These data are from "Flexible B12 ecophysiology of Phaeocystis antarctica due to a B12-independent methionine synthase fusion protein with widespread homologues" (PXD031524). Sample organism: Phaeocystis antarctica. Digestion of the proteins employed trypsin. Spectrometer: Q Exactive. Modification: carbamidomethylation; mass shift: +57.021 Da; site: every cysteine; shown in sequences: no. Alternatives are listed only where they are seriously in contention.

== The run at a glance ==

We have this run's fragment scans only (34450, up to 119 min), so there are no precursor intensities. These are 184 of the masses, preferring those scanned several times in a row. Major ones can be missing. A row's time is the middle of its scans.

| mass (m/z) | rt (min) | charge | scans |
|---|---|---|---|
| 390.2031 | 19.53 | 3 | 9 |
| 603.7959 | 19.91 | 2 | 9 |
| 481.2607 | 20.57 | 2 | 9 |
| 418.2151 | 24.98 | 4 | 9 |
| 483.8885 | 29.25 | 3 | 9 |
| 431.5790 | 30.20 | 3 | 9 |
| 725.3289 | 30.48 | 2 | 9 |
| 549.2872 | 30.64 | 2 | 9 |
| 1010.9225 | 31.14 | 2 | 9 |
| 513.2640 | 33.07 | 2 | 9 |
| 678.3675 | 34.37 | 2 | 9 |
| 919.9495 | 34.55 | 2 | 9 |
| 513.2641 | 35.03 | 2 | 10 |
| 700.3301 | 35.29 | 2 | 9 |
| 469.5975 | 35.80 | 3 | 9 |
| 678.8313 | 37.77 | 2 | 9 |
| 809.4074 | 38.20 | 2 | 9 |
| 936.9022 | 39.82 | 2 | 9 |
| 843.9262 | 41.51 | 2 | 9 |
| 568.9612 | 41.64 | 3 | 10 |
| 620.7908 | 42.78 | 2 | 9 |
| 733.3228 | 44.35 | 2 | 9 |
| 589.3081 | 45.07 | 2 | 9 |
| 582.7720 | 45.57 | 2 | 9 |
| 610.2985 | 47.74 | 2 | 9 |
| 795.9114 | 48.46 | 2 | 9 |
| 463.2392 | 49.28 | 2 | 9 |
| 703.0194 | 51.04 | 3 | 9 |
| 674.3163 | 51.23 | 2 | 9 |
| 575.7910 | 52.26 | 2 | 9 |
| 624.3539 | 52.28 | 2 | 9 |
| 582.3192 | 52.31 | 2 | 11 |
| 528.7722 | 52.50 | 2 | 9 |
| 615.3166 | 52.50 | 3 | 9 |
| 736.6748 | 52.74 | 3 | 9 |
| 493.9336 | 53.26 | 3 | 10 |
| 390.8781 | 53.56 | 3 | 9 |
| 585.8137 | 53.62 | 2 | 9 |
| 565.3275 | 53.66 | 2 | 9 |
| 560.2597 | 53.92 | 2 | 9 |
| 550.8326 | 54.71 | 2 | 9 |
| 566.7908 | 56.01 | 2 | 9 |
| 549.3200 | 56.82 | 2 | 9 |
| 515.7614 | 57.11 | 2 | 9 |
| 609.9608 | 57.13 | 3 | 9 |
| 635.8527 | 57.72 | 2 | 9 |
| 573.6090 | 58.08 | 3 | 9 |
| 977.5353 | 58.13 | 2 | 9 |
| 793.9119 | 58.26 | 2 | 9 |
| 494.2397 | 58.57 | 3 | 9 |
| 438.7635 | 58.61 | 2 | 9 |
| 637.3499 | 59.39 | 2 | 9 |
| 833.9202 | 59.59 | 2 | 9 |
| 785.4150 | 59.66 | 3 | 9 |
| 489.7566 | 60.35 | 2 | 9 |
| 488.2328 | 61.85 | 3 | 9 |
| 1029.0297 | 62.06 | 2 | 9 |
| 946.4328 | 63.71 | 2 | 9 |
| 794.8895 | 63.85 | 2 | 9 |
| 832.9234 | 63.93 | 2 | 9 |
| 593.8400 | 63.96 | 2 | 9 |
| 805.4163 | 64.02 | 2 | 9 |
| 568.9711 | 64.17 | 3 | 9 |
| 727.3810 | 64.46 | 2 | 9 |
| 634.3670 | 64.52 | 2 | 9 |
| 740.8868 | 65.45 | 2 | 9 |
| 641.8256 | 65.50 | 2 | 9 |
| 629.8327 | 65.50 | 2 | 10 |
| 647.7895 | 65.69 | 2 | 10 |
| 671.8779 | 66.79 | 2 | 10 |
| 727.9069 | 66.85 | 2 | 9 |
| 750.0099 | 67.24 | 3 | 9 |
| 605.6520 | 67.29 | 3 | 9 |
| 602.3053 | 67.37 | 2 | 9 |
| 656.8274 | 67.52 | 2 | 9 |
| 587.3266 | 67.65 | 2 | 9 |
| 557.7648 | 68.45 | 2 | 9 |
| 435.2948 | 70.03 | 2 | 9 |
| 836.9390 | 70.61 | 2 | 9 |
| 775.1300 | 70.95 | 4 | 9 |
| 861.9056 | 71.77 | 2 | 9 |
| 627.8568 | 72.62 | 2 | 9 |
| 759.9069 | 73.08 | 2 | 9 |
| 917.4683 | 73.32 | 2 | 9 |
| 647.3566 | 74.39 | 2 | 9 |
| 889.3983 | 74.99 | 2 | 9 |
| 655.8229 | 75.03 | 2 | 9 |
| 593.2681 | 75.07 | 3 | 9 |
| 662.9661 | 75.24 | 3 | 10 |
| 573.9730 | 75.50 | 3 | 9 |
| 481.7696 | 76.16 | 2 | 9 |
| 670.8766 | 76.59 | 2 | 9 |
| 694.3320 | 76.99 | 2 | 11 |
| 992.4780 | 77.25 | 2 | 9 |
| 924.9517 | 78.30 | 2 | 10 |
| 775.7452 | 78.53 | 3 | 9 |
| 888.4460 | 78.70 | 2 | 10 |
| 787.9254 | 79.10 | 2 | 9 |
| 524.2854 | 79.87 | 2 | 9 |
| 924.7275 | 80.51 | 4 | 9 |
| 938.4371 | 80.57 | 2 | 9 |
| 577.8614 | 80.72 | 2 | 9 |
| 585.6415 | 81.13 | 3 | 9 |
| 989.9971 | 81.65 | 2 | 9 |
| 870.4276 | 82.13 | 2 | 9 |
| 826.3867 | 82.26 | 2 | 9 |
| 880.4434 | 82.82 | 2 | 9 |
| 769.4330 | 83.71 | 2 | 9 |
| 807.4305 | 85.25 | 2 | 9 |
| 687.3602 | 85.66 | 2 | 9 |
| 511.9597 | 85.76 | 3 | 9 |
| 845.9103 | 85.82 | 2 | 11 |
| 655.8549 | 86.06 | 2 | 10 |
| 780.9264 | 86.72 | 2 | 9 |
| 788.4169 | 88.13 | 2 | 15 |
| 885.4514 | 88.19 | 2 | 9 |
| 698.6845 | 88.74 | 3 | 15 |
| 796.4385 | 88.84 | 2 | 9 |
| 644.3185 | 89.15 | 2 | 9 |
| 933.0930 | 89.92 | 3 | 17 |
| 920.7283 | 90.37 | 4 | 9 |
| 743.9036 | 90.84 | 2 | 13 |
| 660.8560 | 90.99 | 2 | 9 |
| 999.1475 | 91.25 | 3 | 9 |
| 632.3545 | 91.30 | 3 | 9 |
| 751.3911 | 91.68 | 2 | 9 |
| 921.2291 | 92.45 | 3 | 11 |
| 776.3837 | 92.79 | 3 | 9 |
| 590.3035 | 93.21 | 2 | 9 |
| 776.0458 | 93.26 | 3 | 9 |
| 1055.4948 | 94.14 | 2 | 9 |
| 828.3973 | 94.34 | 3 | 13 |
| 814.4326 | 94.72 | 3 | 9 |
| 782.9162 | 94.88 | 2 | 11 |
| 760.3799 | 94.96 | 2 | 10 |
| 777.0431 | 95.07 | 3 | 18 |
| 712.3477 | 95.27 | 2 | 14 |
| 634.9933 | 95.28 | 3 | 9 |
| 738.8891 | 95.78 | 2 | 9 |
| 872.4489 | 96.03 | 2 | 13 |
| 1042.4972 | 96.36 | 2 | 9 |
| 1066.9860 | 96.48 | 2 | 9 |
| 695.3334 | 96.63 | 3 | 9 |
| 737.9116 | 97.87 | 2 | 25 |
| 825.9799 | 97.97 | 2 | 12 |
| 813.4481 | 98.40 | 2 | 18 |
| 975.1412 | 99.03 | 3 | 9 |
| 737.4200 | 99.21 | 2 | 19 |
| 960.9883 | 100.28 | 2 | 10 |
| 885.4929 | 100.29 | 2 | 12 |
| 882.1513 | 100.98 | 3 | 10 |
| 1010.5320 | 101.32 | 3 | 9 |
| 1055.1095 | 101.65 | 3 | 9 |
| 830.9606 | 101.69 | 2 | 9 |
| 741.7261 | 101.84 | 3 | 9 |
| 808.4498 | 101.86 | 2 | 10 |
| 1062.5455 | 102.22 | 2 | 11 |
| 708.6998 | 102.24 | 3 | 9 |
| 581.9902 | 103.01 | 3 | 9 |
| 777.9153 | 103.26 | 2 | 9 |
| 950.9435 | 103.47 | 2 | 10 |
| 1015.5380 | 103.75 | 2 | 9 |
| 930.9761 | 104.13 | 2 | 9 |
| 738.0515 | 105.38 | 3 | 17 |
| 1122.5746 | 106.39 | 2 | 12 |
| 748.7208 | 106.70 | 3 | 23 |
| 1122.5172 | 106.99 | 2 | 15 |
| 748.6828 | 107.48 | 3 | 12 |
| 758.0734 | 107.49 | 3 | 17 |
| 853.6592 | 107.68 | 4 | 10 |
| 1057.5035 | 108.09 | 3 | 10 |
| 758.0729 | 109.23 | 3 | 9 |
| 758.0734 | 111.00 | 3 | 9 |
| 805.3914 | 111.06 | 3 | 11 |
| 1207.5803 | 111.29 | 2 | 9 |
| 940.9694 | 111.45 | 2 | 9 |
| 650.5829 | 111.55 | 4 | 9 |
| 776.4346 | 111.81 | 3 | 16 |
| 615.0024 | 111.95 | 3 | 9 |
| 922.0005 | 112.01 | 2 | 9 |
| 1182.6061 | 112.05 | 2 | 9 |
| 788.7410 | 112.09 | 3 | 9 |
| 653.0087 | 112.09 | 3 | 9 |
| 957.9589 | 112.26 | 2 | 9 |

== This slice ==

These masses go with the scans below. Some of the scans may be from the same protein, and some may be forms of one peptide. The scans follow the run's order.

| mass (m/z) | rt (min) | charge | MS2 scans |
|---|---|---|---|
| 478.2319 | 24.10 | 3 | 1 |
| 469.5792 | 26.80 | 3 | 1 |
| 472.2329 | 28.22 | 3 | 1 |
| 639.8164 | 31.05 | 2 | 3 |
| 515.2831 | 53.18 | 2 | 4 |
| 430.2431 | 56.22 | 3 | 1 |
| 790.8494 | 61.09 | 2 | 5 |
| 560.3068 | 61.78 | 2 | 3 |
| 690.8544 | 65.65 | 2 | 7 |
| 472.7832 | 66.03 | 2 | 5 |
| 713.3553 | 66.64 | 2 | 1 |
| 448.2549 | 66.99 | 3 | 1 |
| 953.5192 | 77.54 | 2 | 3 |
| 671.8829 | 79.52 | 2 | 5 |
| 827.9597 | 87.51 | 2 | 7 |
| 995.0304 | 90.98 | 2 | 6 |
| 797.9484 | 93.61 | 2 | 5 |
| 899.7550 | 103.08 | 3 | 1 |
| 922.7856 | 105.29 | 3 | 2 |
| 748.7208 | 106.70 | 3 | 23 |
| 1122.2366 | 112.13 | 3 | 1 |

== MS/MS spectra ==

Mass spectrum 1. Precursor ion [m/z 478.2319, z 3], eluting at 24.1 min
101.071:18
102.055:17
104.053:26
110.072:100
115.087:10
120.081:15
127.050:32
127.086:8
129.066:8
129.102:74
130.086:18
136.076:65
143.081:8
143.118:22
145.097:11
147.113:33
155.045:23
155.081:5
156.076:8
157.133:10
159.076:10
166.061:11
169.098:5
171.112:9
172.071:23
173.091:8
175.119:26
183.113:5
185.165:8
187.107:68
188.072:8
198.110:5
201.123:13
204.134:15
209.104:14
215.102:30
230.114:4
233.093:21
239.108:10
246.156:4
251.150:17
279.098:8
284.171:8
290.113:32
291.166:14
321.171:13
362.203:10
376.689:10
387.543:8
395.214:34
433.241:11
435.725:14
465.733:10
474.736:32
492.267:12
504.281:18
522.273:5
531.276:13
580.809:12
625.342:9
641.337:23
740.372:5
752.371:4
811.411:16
Fragment matches: y1 (147.113), y2 (204.134), y3 (291.166), y4 (362.203), y5 (433.241), y6 (504.281), y7 (641.337), y7^2 (321.171), y9^2 (435.725), y10^2 (492.267), b2 (172.071), y1-18 (129.102), y1-17 (130.086), y2-17 (187.107), y4-17^2 (173.091), y8-17 (752.371), y8-17^2 (376.689), b2-17 (155.045), internal AA-28 (115.087), internal AA (143.081), internal AS (159.076), internal HA (209.104), internal TQ (230.114), internal YD (279.098), Imm-Q (101.071), Imm-H (110.072), Imm-Y (136.076)
Best hit: GNYDLTQHAAASGK (confident)

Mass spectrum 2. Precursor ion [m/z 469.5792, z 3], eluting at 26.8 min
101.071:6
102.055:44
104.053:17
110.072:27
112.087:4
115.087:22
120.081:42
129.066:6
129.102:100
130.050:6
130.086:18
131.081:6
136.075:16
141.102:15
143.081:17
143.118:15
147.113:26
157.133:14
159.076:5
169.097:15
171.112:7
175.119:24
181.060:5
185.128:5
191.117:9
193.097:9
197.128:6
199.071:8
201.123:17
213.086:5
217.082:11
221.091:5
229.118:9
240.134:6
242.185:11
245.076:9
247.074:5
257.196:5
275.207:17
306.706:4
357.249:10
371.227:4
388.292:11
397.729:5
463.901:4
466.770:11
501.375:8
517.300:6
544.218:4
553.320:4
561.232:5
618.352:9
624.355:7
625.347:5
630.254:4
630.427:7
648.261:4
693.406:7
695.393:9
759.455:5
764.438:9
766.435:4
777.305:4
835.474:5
Fragment matches: y1 (147.113), y2 (275.207), y3 (388.292), y4 (501.375), y6 (759.455), b5 (561.232), b6 (648.261), b7 (777.305), y1-18 (129.102), y1-17 (130.086), y2-18 (257.196), y5-18^2 (306.706), y6-18^2 (371.227), b6-18 (630.254), precursor-17^3 (463.901), Imm-E (102.055), Imm-M (104.053)
Best hit: KMDEGSEELLKK (confident)

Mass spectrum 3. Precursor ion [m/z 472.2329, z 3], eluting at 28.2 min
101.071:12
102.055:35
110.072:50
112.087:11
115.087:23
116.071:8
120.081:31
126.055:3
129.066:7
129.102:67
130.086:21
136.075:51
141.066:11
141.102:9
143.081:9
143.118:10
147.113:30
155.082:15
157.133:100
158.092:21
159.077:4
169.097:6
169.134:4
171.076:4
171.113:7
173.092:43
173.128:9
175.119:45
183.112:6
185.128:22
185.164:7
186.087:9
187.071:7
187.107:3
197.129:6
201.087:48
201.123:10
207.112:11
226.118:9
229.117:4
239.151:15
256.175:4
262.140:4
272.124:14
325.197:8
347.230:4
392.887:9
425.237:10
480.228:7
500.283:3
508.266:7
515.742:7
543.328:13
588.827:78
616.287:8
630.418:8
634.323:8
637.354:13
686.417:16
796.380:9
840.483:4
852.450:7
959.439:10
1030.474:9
Fragment matches: y1 (147.113), y2 (262.140), y6 (796.380), y7 (959.439), y7^2 (480.228), y8 (1030.474), y8^2 (515.742), b2 (185.128), y1-18 (129.102), y1-17 (130.086), a2 (157.133), internal AEA (272.124), Imm-E (102.055), Imm-Y (136.075)
Best hit: AIAEAYENKYDK (confident)

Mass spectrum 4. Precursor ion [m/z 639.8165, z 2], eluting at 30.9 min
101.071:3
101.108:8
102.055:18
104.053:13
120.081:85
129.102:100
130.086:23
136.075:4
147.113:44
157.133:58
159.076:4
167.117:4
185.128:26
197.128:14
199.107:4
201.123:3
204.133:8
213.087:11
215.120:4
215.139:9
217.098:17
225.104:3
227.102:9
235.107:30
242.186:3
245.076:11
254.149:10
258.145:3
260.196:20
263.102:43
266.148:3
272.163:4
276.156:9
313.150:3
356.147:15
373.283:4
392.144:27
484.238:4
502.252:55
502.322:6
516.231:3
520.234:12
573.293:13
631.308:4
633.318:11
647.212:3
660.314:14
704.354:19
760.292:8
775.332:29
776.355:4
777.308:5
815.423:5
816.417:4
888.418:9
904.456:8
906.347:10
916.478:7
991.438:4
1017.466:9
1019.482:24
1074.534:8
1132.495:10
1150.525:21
Relative to scan 2, this peptide measures about 128.10 Da lighter. The peaks in common include scan 2's b7 and y1. Moved by the same mass: that scan's y3 to 260.196 (y2 here), y4 to 373.283 (y3 here).
Fragment matches: y1 (147.113), y2 (260.196), y3 (373.283), y4 (502.322), y8 (904.456), y9 (1019.482), y10 (1150.525), b7 (777.308), b8 (906.347), y1-18 (129.102), y1-17 (130.086), y2-18 (242.186), a1 (101.108), precursor-17^2 (631.308), Imm-E (102.055), Imm-M (104.053)
Best hit: KMDEGSEELLK (confident)
Probable second peptide in the scan: FDEIDSAPEEK/2 at m/z 640.29, with b2 (263.102), y2 (276.156), b3 (392.144), y4 (502.252), y6 (660.314), y9 (1017.466), y10 (1132.495)

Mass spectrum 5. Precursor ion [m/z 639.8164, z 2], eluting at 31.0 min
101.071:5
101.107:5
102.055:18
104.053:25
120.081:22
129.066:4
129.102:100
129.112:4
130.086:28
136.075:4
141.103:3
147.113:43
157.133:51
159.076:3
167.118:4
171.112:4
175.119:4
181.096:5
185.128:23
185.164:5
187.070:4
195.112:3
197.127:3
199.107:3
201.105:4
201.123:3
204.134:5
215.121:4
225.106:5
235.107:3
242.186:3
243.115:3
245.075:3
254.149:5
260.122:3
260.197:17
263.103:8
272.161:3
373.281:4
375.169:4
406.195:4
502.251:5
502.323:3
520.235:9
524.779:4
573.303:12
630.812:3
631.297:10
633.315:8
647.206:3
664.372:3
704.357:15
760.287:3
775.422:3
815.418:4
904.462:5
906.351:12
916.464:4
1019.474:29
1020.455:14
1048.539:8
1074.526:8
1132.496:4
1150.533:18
Same precursor as scan 4 and at about the same time. The peaks in common include that scan's b8, y1, y2, y3, y4, y8 and y10.
Fragment matches: y1 (147.113), y2 (260.197), y3 (373.281), y4 (502.323), y7 (775.422), y8 (904.462), y10 (1150.533), b3 (375.169), b8 (906.351), y1-18 (129.102), y1-17 (130.086), y2-18 (242.186), b2-17 (243.115), b7-17 (760.287), a1 (101.107), precursor-18^2 (630.812), precursor-17^2 (631.297), Imm-E (102.055), Imm-M (104.053)
Best hit: KMDEGSEELLK (confident)

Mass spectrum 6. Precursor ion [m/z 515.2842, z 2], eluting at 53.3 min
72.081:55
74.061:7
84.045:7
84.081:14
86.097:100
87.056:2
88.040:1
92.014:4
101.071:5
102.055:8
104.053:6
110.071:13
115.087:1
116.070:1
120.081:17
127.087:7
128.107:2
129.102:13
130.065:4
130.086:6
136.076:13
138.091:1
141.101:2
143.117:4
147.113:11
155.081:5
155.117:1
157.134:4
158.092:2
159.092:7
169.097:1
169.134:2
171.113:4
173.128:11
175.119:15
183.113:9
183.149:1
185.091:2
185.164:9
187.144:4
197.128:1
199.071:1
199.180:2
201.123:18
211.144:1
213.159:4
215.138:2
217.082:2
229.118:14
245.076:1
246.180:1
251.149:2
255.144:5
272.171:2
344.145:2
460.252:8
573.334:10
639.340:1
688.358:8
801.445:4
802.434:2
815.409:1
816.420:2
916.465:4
Fragment matches: y1 (175.119), y2 (272.171), y4 (460.252), y5 (573.334), y6 (688.358), y7 (801.445), y8 (916.465), b2 (229.118), y1-17 (158.092), y2-17 (255.144), b6-18 (639.340), a2 (201.123), internal DLD (344.145), Imm-T (74.061), Imm-L/I (86.097), Imm-D (88.040)
Best hit: LDLDLSTPR (confident)

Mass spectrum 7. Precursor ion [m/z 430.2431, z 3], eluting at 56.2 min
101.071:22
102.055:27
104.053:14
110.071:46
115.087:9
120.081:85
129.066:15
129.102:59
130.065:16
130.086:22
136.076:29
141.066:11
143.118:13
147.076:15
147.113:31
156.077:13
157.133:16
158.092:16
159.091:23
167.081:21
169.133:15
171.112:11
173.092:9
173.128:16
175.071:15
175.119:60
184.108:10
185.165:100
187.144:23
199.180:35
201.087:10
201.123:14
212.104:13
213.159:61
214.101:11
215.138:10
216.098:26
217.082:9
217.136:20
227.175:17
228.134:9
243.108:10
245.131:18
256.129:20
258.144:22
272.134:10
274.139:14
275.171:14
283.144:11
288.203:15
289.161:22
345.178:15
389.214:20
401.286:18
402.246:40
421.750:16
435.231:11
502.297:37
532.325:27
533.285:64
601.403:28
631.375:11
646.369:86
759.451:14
Fragment matches: y1 (147.113), y2 (275.171), y3 (389.214), y4 (502.297), b2 (175.071), b3 (274.139), b4 (345.178), y1-18 (129.102), y1-17 (130.086), y2-17 (258.144), b3-18 (256.129), a2 (147.076), Imm-Q (101.071)
Best hit: SSVAIDTIINQK (probable)

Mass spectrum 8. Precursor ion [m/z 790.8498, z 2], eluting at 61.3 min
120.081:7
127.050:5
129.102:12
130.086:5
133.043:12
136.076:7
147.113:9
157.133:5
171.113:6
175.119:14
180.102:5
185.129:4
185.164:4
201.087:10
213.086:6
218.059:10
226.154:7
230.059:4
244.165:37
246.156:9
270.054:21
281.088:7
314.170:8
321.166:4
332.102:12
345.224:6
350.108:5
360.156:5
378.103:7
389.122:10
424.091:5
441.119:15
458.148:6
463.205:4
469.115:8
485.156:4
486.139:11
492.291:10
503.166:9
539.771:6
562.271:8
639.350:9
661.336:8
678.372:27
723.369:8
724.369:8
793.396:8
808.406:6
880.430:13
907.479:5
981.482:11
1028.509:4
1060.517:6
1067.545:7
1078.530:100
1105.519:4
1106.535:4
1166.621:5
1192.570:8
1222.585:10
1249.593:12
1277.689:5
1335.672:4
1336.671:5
Fragment matches: y1 (175.119), y2 (246.156), y3 (345.224), y4 (492.291), y5 (678.372), y6 (793.396), y7 (880.430), y8 (981.482), y9 (1078.530), y9^2 (539.771), y10 (1192.570), y11 (1249.593), b2 (218.059), b3 (332.102), b4 (389.122), b5 (503.166), y9-18 (1060.517), b5-18 (485.156), b5-17 (486.139), a1 (133.043), internal VA (171.113), Imm-F (120.081)
Best hit: CGNGNPTSDWFVAR (confident)

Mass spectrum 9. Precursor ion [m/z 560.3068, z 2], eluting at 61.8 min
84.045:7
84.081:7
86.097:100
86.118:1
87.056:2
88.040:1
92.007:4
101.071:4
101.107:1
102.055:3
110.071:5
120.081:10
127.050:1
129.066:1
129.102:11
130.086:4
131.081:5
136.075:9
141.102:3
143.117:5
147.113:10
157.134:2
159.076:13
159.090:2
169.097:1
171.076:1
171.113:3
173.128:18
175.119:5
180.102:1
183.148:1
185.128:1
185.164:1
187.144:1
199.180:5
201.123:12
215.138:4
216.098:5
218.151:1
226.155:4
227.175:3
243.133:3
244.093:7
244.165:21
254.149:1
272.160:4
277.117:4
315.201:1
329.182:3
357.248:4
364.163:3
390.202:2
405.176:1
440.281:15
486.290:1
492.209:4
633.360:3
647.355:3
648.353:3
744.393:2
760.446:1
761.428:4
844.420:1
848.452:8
Fragment matches: y1 (147.113), y2 (244.165), y3 (357.248), y4 (486.290), y5 (633.360), y6 (761.428), y7 (848.452), b2 (159.076), b3 (272.160), y1-18 (129.102), y1-17 (130.086), y2-18 (226.155), y6-17 (744.393), b3-18 (254.149), a2 (131.081), internal GI-28 (143.117), internal GI (171.113), internal IS-28 (173.128), internal IS (201.123), internal EL-28 (215.138), internal SQ (216.098), internal EL (243.133), internal FE (277.117), internal ISQ (329.182), internal FEL (390.202), internal QFE (405.176), internal SQFE (492.209), Imm-E-18 (84.045), Imm-K-17 (84.081), Imm-L/I (86.097), Imm-Q (101.071), Imm-K (101.107), Imm-E (102.055), Imm-F (120.081)
Best hit: TGISQFELPK (confident)

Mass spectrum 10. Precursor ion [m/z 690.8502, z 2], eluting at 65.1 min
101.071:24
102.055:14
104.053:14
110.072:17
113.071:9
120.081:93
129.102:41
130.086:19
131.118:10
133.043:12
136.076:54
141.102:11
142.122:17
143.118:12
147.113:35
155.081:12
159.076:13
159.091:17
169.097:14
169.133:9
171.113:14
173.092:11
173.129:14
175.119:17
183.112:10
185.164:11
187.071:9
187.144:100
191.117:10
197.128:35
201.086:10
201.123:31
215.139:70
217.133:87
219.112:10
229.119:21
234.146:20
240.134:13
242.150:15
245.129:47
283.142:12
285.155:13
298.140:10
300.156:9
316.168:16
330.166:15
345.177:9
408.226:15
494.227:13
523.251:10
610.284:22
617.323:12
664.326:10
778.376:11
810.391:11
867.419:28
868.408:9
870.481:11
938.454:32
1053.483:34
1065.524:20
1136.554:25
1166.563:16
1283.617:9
Fragment matches: y1 (147.113), y3 (408.226), y4 (523.251), y5 (610.284), y7 (810.391), y8 (867.419), y9 (938.454), y10 (1053.483), y11 (1166.563), b2 (215.139), y1-18 (129.102), y1-17 (130.086), b2-18 (197.128), a2 (187.144), internal IDA (300.156), internal TID (330.166), internal GSLS (345.177), Imm-F (120.081)
Best hit: ITIDAGSLSDNFK (probable)

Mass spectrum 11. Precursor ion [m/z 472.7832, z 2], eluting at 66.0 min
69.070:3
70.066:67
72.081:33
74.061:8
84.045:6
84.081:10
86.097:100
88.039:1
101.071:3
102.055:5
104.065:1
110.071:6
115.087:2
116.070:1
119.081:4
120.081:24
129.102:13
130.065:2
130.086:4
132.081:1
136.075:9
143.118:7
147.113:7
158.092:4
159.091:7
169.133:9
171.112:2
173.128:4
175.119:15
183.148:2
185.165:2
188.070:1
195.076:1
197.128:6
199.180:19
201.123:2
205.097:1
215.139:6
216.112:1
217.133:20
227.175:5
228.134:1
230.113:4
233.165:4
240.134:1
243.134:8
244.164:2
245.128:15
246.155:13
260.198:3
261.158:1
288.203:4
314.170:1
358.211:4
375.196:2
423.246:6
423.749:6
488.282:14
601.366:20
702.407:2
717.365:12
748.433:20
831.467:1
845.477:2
Fragment matches: y1 (175.119), y2 (246.155), y3 (375.196), y4 (488.282), y5 (601.366), y6 (748.433), y7^2 (423.246), b2 (197.128), y1-17 (158.092), a2 (169.133), internal LL-28 (199.180), internal LE-28 (215.139), internal PF-28 (217.133), internal LL (227.175), internal FL-28 (233.165), internal LE (243.134), internal PF (245.128), internal FL (261.158), internal LEA (314.170), internal PFL (358.211), Imm-P (70.066), Imm-V (72.081), Imm-E-18 (84.045), Imm-L/I (86.097), Imm-E (102.055), Imm-F (120.081), y7^2 M+1 (423.749)
Best hit: VPFLLEAR (confident)

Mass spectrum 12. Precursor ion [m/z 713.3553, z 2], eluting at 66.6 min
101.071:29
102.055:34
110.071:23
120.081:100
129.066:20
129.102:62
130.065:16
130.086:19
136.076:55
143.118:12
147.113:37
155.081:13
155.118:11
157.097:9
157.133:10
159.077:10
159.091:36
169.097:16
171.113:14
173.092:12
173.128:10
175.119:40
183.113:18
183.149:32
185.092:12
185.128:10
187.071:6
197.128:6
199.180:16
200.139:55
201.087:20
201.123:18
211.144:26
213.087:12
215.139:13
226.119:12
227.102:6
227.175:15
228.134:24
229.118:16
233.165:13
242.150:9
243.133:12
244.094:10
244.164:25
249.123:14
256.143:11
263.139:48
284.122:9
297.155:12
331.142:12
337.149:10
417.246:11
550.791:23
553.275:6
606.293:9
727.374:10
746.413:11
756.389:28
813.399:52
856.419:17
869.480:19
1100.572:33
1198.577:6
Fragment matches: y1 (147.113), y4 (417.246), y6 (727.374), y7 (856.419), y11 (1198.577), b2 (228.134), y1-18 (129.102), y1-17 (130.086), a2 (200.139), Imm-E (102.055), Imm-F (120.081), Imm-Y (136.076)
Best hit: NLGDGIEFYGNVK (probable)

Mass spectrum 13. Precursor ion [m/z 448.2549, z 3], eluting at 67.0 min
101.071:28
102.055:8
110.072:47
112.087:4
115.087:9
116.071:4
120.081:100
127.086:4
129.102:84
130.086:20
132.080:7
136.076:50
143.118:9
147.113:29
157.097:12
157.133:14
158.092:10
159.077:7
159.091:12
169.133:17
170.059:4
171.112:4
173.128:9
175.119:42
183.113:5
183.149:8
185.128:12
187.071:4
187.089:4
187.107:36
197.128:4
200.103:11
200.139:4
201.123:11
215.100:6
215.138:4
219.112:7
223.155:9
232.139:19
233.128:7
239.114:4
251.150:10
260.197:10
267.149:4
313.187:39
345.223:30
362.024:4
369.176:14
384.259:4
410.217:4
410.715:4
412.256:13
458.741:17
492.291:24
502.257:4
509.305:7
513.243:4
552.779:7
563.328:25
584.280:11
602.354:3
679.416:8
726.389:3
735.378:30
Fragment matches: y1 (175.119), y2 (232.139), y3 (345.223), y4 (492.291), y5 (563.328), y7 (735.378), b2 (185.128), b3 (313.187), b4 (412.256), b5 (509.305), y1-17 (158.092), a2 (157.133), a4 (384.259), internal PVGD (369.176), Imm-Q (101.071), Imm-R-17 (112.087), Imm-F (120.081)
Best hit: IAQVPVGDAFLGR (confident)

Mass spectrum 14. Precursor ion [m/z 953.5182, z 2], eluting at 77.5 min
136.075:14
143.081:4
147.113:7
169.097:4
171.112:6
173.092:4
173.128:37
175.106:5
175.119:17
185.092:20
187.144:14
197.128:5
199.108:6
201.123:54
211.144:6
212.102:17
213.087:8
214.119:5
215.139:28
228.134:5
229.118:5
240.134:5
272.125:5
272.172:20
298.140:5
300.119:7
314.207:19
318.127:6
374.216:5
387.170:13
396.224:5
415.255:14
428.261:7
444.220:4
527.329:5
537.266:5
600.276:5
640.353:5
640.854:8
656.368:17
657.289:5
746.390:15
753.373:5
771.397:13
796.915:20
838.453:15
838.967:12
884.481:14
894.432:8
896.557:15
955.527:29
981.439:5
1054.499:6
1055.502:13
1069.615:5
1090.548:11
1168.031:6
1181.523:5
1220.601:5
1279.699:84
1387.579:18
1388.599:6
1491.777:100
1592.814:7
Fragment matches: y1 (175.119), y2 (272.172), y4 (428.261), y5 (527.329), y6 (656.368), y7 (771.397), y8 (884.481), y9 (955.527), y12 (1279.699), y12^2 (640.353), y14 (1491.777), y14^2 (746.390), y15 (1592.814), y15^2 (796.915), b2 (201.123), b3 (314.207), b4 (415.255), a2 (173.128), internal TP-28 (171.112), internal PD-28 (185.092), internal IT-28 (187.144), internal VP (197.128), internal TP (199.108), internal PN (212.102), internal PD (213.087), internal IT (215.139), internal NL (228.134), internal ID (229.118), internal PNLA (396.224), internal PDPNL (537.266), y12^2 M+1 (640.854)
Best hit: TVITPDPNLAIDEVGVPR (confident)

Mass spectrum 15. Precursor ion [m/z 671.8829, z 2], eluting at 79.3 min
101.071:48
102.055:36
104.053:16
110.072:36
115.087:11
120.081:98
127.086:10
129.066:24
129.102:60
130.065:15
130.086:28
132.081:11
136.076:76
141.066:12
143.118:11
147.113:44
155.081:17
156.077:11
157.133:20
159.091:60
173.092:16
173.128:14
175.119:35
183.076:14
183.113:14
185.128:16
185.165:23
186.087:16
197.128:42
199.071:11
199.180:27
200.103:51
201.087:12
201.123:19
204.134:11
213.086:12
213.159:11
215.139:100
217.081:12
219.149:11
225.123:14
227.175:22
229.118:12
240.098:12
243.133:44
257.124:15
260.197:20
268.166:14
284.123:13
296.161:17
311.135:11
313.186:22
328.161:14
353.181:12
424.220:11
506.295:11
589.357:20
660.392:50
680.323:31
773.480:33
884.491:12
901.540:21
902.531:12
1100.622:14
Fragment matches: y1 (147.113), y2 (260.197), y5 (589.357), y6 (660.392), y7 (773.480), y8 (901.540), y10 (1100.622), b2 (243.133), y1-18 (129.102), y1-17 (130.086), y9-18^2 (506.295), b2-18 (225.123), b3-18 (296.161), b4-18 (424.220), a1 (102.055), a2 (215.139), internal LAQ (313.186), internal AQQ (328.161), Imm-Q (101.071)
Best hit: ELAQQIATEVLK (confident)

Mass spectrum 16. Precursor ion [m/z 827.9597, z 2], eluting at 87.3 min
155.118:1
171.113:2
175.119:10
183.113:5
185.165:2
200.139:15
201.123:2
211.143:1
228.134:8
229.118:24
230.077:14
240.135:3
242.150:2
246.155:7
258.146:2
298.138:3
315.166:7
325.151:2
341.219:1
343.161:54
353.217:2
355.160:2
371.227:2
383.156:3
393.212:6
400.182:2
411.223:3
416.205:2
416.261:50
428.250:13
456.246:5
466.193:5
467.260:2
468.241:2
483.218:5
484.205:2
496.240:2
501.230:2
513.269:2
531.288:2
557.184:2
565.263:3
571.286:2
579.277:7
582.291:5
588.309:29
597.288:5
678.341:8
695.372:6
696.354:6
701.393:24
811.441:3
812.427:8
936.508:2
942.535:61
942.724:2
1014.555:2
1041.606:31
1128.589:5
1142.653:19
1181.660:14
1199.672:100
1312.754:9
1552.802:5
Fragment matches: y1 (175.119), y2 (246.155), y4 (416.261), y5 (531.288), y6 (588.309), y7 (701.393), y9 (942.535), y10 (1041.606), y11 (1142.653), y12 (1199.672), y13 (1312.754), b2 (229.118), b3 (343.161), b4 (456.246), b5 (513.269), y6-17 (571.286), y8-18 (811.441), y8-17 (812.427), y12-18 (1181.660), b3-18 (325.151), b5-17 (496.240), b6-17 (597.288), b7-18 (695.372), b7-17 (696.354), b9-18 (936.508), a2 (201.123), a3 (315.166), a4 (428.250), internal IG (171.113), internal NI-28 (200.139), internal NI (228.134), internal DN (230.077), internal GTV-18 (240.135), internal LQ (242.150), internal GTV (258.146), internal VLQ (341.219), internal IGTV (371.227), internal DNIG (400.182)
Best hit: IDNIGTVLQIGDGIAR (confident)

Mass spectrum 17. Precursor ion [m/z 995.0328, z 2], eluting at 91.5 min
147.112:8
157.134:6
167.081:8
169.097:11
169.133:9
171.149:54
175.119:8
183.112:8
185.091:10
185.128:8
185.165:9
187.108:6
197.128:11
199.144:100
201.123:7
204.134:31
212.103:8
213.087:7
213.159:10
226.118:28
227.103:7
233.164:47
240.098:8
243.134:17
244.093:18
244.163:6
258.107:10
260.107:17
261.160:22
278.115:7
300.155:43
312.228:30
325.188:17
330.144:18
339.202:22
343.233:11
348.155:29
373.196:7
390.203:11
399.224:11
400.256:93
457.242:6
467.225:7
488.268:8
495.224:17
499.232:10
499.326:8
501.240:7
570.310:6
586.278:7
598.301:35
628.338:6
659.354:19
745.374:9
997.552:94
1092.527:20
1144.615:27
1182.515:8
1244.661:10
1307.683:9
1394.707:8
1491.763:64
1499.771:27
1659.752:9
Fragment matches: y1 (147.112), y2 (204.134), y4 (400.256), y5 (499.326), y6 (659.354), y9 (997.552), y10 (1144.615), y11 (1307.683), y12 (1394.707), y13 (1491.763), b2 (199.144), b3 (312.228), y2-17 (187.108), a2 (171.149), internal IA-28 (157.134), internal PS-18 (167.081), internal VP-28 (169.133), internal PS (185.091), internal IA (185.128), internal VI-28 (185.165), internal VP (197.128), internal DP (213.087), internal VI (213.159), internal PQ (226.118), internal CV (260.107), internal IAD (300.155), internal PSY-18 (330.144), internal PQL (339.202), internal PSY (348.155), internal VIAD (399.224), internal PSYF (495.224), internal PQLC (499.232), internal PQLCV (598.301)
Best hit: VVIADPSYFPQLCVPVGK (confident)

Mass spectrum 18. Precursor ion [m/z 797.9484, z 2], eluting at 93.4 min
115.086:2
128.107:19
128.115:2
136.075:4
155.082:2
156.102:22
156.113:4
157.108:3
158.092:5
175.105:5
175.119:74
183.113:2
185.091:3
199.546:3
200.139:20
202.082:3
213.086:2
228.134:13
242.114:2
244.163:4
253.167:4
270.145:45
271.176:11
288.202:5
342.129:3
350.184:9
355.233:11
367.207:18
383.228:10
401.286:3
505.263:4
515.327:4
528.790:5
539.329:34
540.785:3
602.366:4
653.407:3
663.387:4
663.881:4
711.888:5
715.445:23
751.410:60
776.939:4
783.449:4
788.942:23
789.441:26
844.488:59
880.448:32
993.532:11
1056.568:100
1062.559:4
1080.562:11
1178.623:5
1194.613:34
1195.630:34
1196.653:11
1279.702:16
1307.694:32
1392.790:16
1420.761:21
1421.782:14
Fragment matches: y1 (175.119), y2 (288.202), y3 (401.286), y4 (515.327), y5 (602.366), y6 (715.445), y7 (844.488), y9 (1056.568), y9^2 (528.790), y11^2 (663.387), b1 (156.102), b2 (270.145), b3 (383.228), b4 (539.329), b6 (751.410), b7 (880.448), b8 (993.532), b9 (1080.562), b9^2 (540.785), b10 (1194.613), b11 (1307.694), b12 (1420.761), y1-18 (157.108), y1-17 (158.092), y2-17 (271.176), y10-17 (1195.630), y12-18 (1421.782), y12-17^2 (711.888), b6-18^2 (367.207), b9-18 (1062.559), a1 (128.107), a3 (355.233), a11 (1279.702), a12 (1392.790), precursor-18^2 (788.942), precursor-17^2 (789.441), internal PD-28 (185.091), internal NI-28 (200.139), internal SN (202.082), internal PD (213.086), internal NI (228.134), internal PDE (342.129)
Best hit: (ac)-INIRPDEISNIIR (confident)

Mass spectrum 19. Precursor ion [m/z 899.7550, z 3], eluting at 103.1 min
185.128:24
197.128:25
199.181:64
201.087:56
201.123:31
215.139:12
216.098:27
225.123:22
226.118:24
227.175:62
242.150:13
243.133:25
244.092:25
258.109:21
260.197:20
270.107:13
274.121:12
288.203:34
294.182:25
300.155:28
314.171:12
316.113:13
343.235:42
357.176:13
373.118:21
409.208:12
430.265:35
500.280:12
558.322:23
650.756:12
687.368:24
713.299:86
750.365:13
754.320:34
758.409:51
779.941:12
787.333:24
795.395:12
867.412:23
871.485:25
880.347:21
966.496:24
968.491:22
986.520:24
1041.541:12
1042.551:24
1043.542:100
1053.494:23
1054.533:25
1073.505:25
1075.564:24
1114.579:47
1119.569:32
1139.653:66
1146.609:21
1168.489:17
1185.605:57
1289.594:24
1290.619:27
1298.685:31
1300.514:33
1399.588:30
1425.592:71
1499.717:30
Fragment matches: y3 (343.235), y4 (430.265), y5 (558.322), y6 (687.368), y7 (758.409), y8 (871.485), y9 (986.520), y10 (1043.542), y11 (1114.579), y12 (1185.605), y13 (1298.685), b2 (201.087), b3 (316.113), b7 (880.347), b10 (1300.514), b11 (1399.588), y9-18 (968.491), internal AGD (244.092), internal DLA (300.155), internal LAE (314.171), internal QEV (357.176)
Best hit: AEDYSQWYQEVIAAGDLAEQSPVK (probable)

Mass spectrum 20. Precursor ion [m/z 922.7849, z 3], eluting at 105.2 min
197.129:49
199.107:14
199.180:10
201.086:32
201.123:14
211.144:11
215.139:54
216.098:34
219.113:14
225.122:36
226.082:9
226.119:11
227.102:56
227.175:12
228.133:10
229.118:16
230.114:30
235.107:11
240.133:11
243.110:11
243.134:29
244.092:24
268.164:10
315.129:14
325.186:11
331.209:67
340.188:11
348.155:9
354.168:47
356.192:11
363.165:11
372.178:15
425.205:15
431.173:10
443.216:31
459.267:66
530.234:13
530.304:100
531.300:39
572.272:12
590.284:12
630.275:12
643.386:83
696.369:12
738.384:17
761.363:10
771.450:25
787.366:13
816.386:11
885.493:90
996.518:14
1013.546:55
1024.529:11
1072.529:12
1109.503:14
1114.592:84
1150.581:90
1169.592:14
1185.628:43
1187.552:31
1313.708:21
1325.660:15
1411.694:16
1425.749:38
Fragment matches: y3 (331.209), y4 (459.267), y5 (530.304), y6 (643.386), y7 (771.450), y8 (885.493), y9 (1013.546), y10 (1114.592), y11 (1185.628), y12 (1313.708), b2 (243.134), b3 (372.178), b4 (443.216), b5 (590.284), y9-17 (996.518), y13-17 (1411.694), b2-18 (225.122), b3-18 (354.168), b4-18 (425.205), b5-18 (572.272), b7-18 (787.366), a2 (215.139), internal EA (201.086), internal DL-28 (201.123), internal SQ (216.098), internal AF (219.113), internal DL (229.118), internal TQ (230.114), internal FS (235.107), internal QN (243.110), internal DQ (244.092), internal DQA (315.129), internal EAF (348.155), internal NQL (356.192), internal FSQ (363.165)
Best hit: ELEAFSQFASDLDQATQNQLAQGVR (confident)

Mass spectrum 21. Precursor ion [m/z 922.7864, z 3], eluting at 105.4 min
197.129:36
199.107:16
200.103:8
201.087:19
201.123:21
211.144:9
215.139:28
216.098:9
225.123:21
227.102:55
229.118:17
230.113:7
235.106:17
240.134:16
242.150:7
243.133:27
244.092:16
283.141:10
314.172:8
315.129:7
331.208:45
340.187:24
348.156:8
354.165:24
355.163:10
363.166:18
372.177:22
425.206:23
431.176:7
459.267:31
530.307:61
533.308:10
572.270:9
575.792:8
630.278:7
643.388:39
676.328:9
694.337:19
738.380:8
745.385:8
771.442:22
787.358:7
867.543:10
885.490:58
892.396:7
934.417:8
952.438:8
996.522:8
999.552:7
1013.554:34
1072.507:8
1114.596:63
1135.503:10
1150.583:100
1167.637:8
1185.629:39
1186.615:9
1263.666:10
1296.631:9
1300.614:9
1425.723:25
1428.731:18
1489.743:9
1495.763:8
The same precursor as scan 20 and at about the same time. The peaks in common include that scan's y4, y5, y6, y7, y8, y9, y10 and y11.
Fragment matches: y3 (331.208), y4 (459.267), y5 (530.307), y6 (643.388), y7 (771.442), y8 (885.490), y9 (1013.554), y10 (1114.596), y11 (1185.629), y13 (1428.731), b2 (243.133), b3 (372.177), b8 (952.438), y9-17 (996.522), y11-18 (1167.637), b2-18 (225.123), b3-18 (354.165), b4-18 (425.206), b5-18 (572.270), b7-18 (787.358), b8-18 (934.417), a2 (215.139), internal QA (200.103), internal EA (201.087), internal DL-28 (201.123), internal SQ (216.098), internal DL (229.118), internal TQ (230.113), internal FS (235.106), internal QL (242.150), internal DQ (244.092), internal LEA (314.172), internal DQA (315.129), internal EAF (348.156), internal FSQ (363.166), internal SDLD (431.176)
Best hit: ELEAFSQFASDLDQATQNQLAQGVR (confident)

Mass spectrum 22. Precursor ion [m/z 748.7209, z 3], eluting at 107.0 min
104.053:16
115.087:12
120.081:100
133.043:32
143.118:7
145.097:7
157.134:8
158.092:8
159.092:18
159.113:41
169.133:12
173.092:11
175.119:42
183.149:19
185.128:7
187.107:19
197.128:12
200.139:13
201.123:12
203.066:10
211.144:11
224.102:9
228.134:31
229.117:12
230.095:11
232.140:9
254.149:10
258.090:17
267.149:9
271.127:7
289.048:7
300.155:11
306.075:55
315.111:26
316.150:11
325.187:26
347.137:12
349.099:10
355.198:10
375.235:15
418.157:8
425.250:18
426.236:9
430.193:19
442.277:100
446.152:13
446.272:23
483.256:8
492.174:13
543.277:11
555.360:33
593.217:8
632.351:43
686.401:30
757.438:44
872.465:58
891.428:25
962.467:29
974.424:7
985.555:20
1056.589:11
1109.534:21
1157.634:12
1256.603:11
Fragment matches: y1 (175.119), y2 (232.140), y4 (442.277), y5 (555.360), y6 (686.401), y7 (757.438), y8 (872.465), y9 (985.555), y10 (1056.589), y11 (1157.634), b2 (187.107), b3 (347.137), b9 (974.424), y1-17 (158.092), y4-17 (425.250), a2 (159.113), internal AID (300.155), Imm-M (104.053), Imm-C(cam) (133.043)
Best hit: SVCEP(ox)VQTGITAIDAMIPIGR (possible)

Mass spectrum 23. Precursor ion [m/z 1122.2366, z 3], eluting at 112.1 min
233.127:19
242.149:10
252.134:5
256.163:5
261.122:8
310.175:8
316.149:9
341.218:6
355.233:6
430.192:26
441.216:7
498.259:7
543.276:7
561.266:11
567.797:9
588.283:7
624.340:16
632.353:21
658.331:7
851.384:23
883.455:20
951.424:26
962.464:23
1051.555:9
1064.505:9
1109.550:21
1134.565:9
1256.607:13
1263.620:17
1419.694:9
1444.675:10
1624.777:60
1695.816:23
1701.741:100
Fragment matches: y2 (310.175), y3 (441.216), y4 (588.283), y7 (951.424), y8 (1064.505), y11 (1263.620), y14 (1624.777), y15 (1695.816), b9 (883.455), b11 (1051.555), b12-18 (1134.565), internal VAA (242.149), internal IVAA (355.233), internal PYTGAA (561.266)
Best hit: IIVAANADDPATLQYIAPYTGAALAEYFMYK (probable)

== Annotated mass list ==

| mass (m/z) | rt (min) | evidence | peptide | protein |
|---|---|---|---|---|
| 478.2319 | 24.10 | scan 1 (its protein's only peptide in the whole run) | GNYDLTQHAAASGK | Aminoacyl-transfer RNA synthetases class-II family profile domain-containing protein (A0A7S0I0N9) (rests on one peptide) |
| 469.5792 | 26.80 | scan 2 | KMDEGSEELLKK | atpA |
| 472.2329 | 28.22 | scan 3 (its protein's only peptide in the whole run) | AIAEAYENKYDK | Annexin (A0A7S0HV11) (rests on one peptide) |
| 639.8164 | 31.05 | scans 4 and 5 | KMDEGSEELLK | atpA |
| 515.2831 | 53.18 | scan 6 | LDLDLSTPR | Uncharacterized protein (A0A7S0EEJ3) |
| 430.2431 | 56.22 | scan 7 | SSVAIDTIINQK | atpA |
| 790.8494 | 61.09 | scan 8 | CGNGNPTSDWFVAR | Uncharacterized protein (A0A7S0EEJ3) |
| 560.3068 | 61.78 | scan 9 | TGISQFELPK | Uncharacterized protein (A0A7S0EEJ3) |
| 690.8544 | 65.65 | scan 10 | ITIDAGSLSDNFK | DJ-1/PfpI domain-containing protein (A0A7S0NBL2) |
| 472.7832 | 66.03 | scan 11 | VPFLLEAR | DJ-1/PfpI domain-containing protein (A0A7S0NBL2) |
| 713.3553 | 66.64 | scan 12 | NLGDGIEFYGNVK | Uncharacterized protein (A0A7S0EEJ3) |
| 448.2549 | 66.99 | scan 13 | IAQVPVGDAFLGR | atpA |
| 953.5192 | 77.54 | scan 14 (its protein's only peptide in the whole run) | TVITPDPNLAIDEVGVPR | DNA-directed RNA polymerase subunit (A0A7S0F3Y5) (rests on one peptide) |
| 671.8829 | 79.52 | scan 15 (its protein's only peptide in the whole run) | ELAQQIATEVLK | RNA helicase (A0A7S0ELH3) (rests on one peptide) |
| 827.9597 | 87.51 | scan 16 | IDNIGTVLQIGDGIAR | atpA |
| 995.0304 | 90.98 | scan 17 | VVIADPSYFPQLCVPVGK | Rab GDP dissociation inhibitor (A0A7S0HWU8) |
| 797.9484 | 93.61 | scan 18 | (ac)-INIRPDEISNIIR | atpA |
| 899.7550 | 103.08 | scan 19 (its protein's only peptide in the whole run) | AEDYSQWYQEVIAAGDLAEQSPVK | Proline--tRNA ligase (A0A7S0I0Y2) (rests on one peptide) |
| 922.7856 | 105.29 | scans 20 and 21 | ELEAFSQFASDLDQATQNQLAQGVR | atpA |
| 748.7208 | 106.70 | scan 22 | SVCEP(ox)VQTGITAIDAMIPIGR (only a guess) | atpA, if the peptide is right |
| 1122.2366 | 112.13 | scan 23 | IIVAANADDPATLQYIAPYTGAALAEYFMYK | atpA |

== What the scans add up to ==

- Scans 2, 4, 5, 7, 13, 16, 18, 20, 21 and 23: 8 peptides of ATP synthase subunit alpha (atpA, G9FIC2). These scans cover residues 2-14, 26-41, 95-107, 177-188, 223-253, 392-416 and 481-492 of its 501 residues. Scan 22 may belong here too.
- Scans 6, 8, 9 and 12: 4 peptides of Uncharacterized protein (PANT1444_LOCUS7705, A0A7S0EEJ3). These scans cover residues 110-118 and 149-185 of its 188 residues.
- Scans 10 and 11: 2 peptides of DJ-1/PfpI domain-containing protein (PANT1444_LOCUS17454, A0A7S0NBL2). These scans cover residues 70-82 and 189-196 of its 241 residues.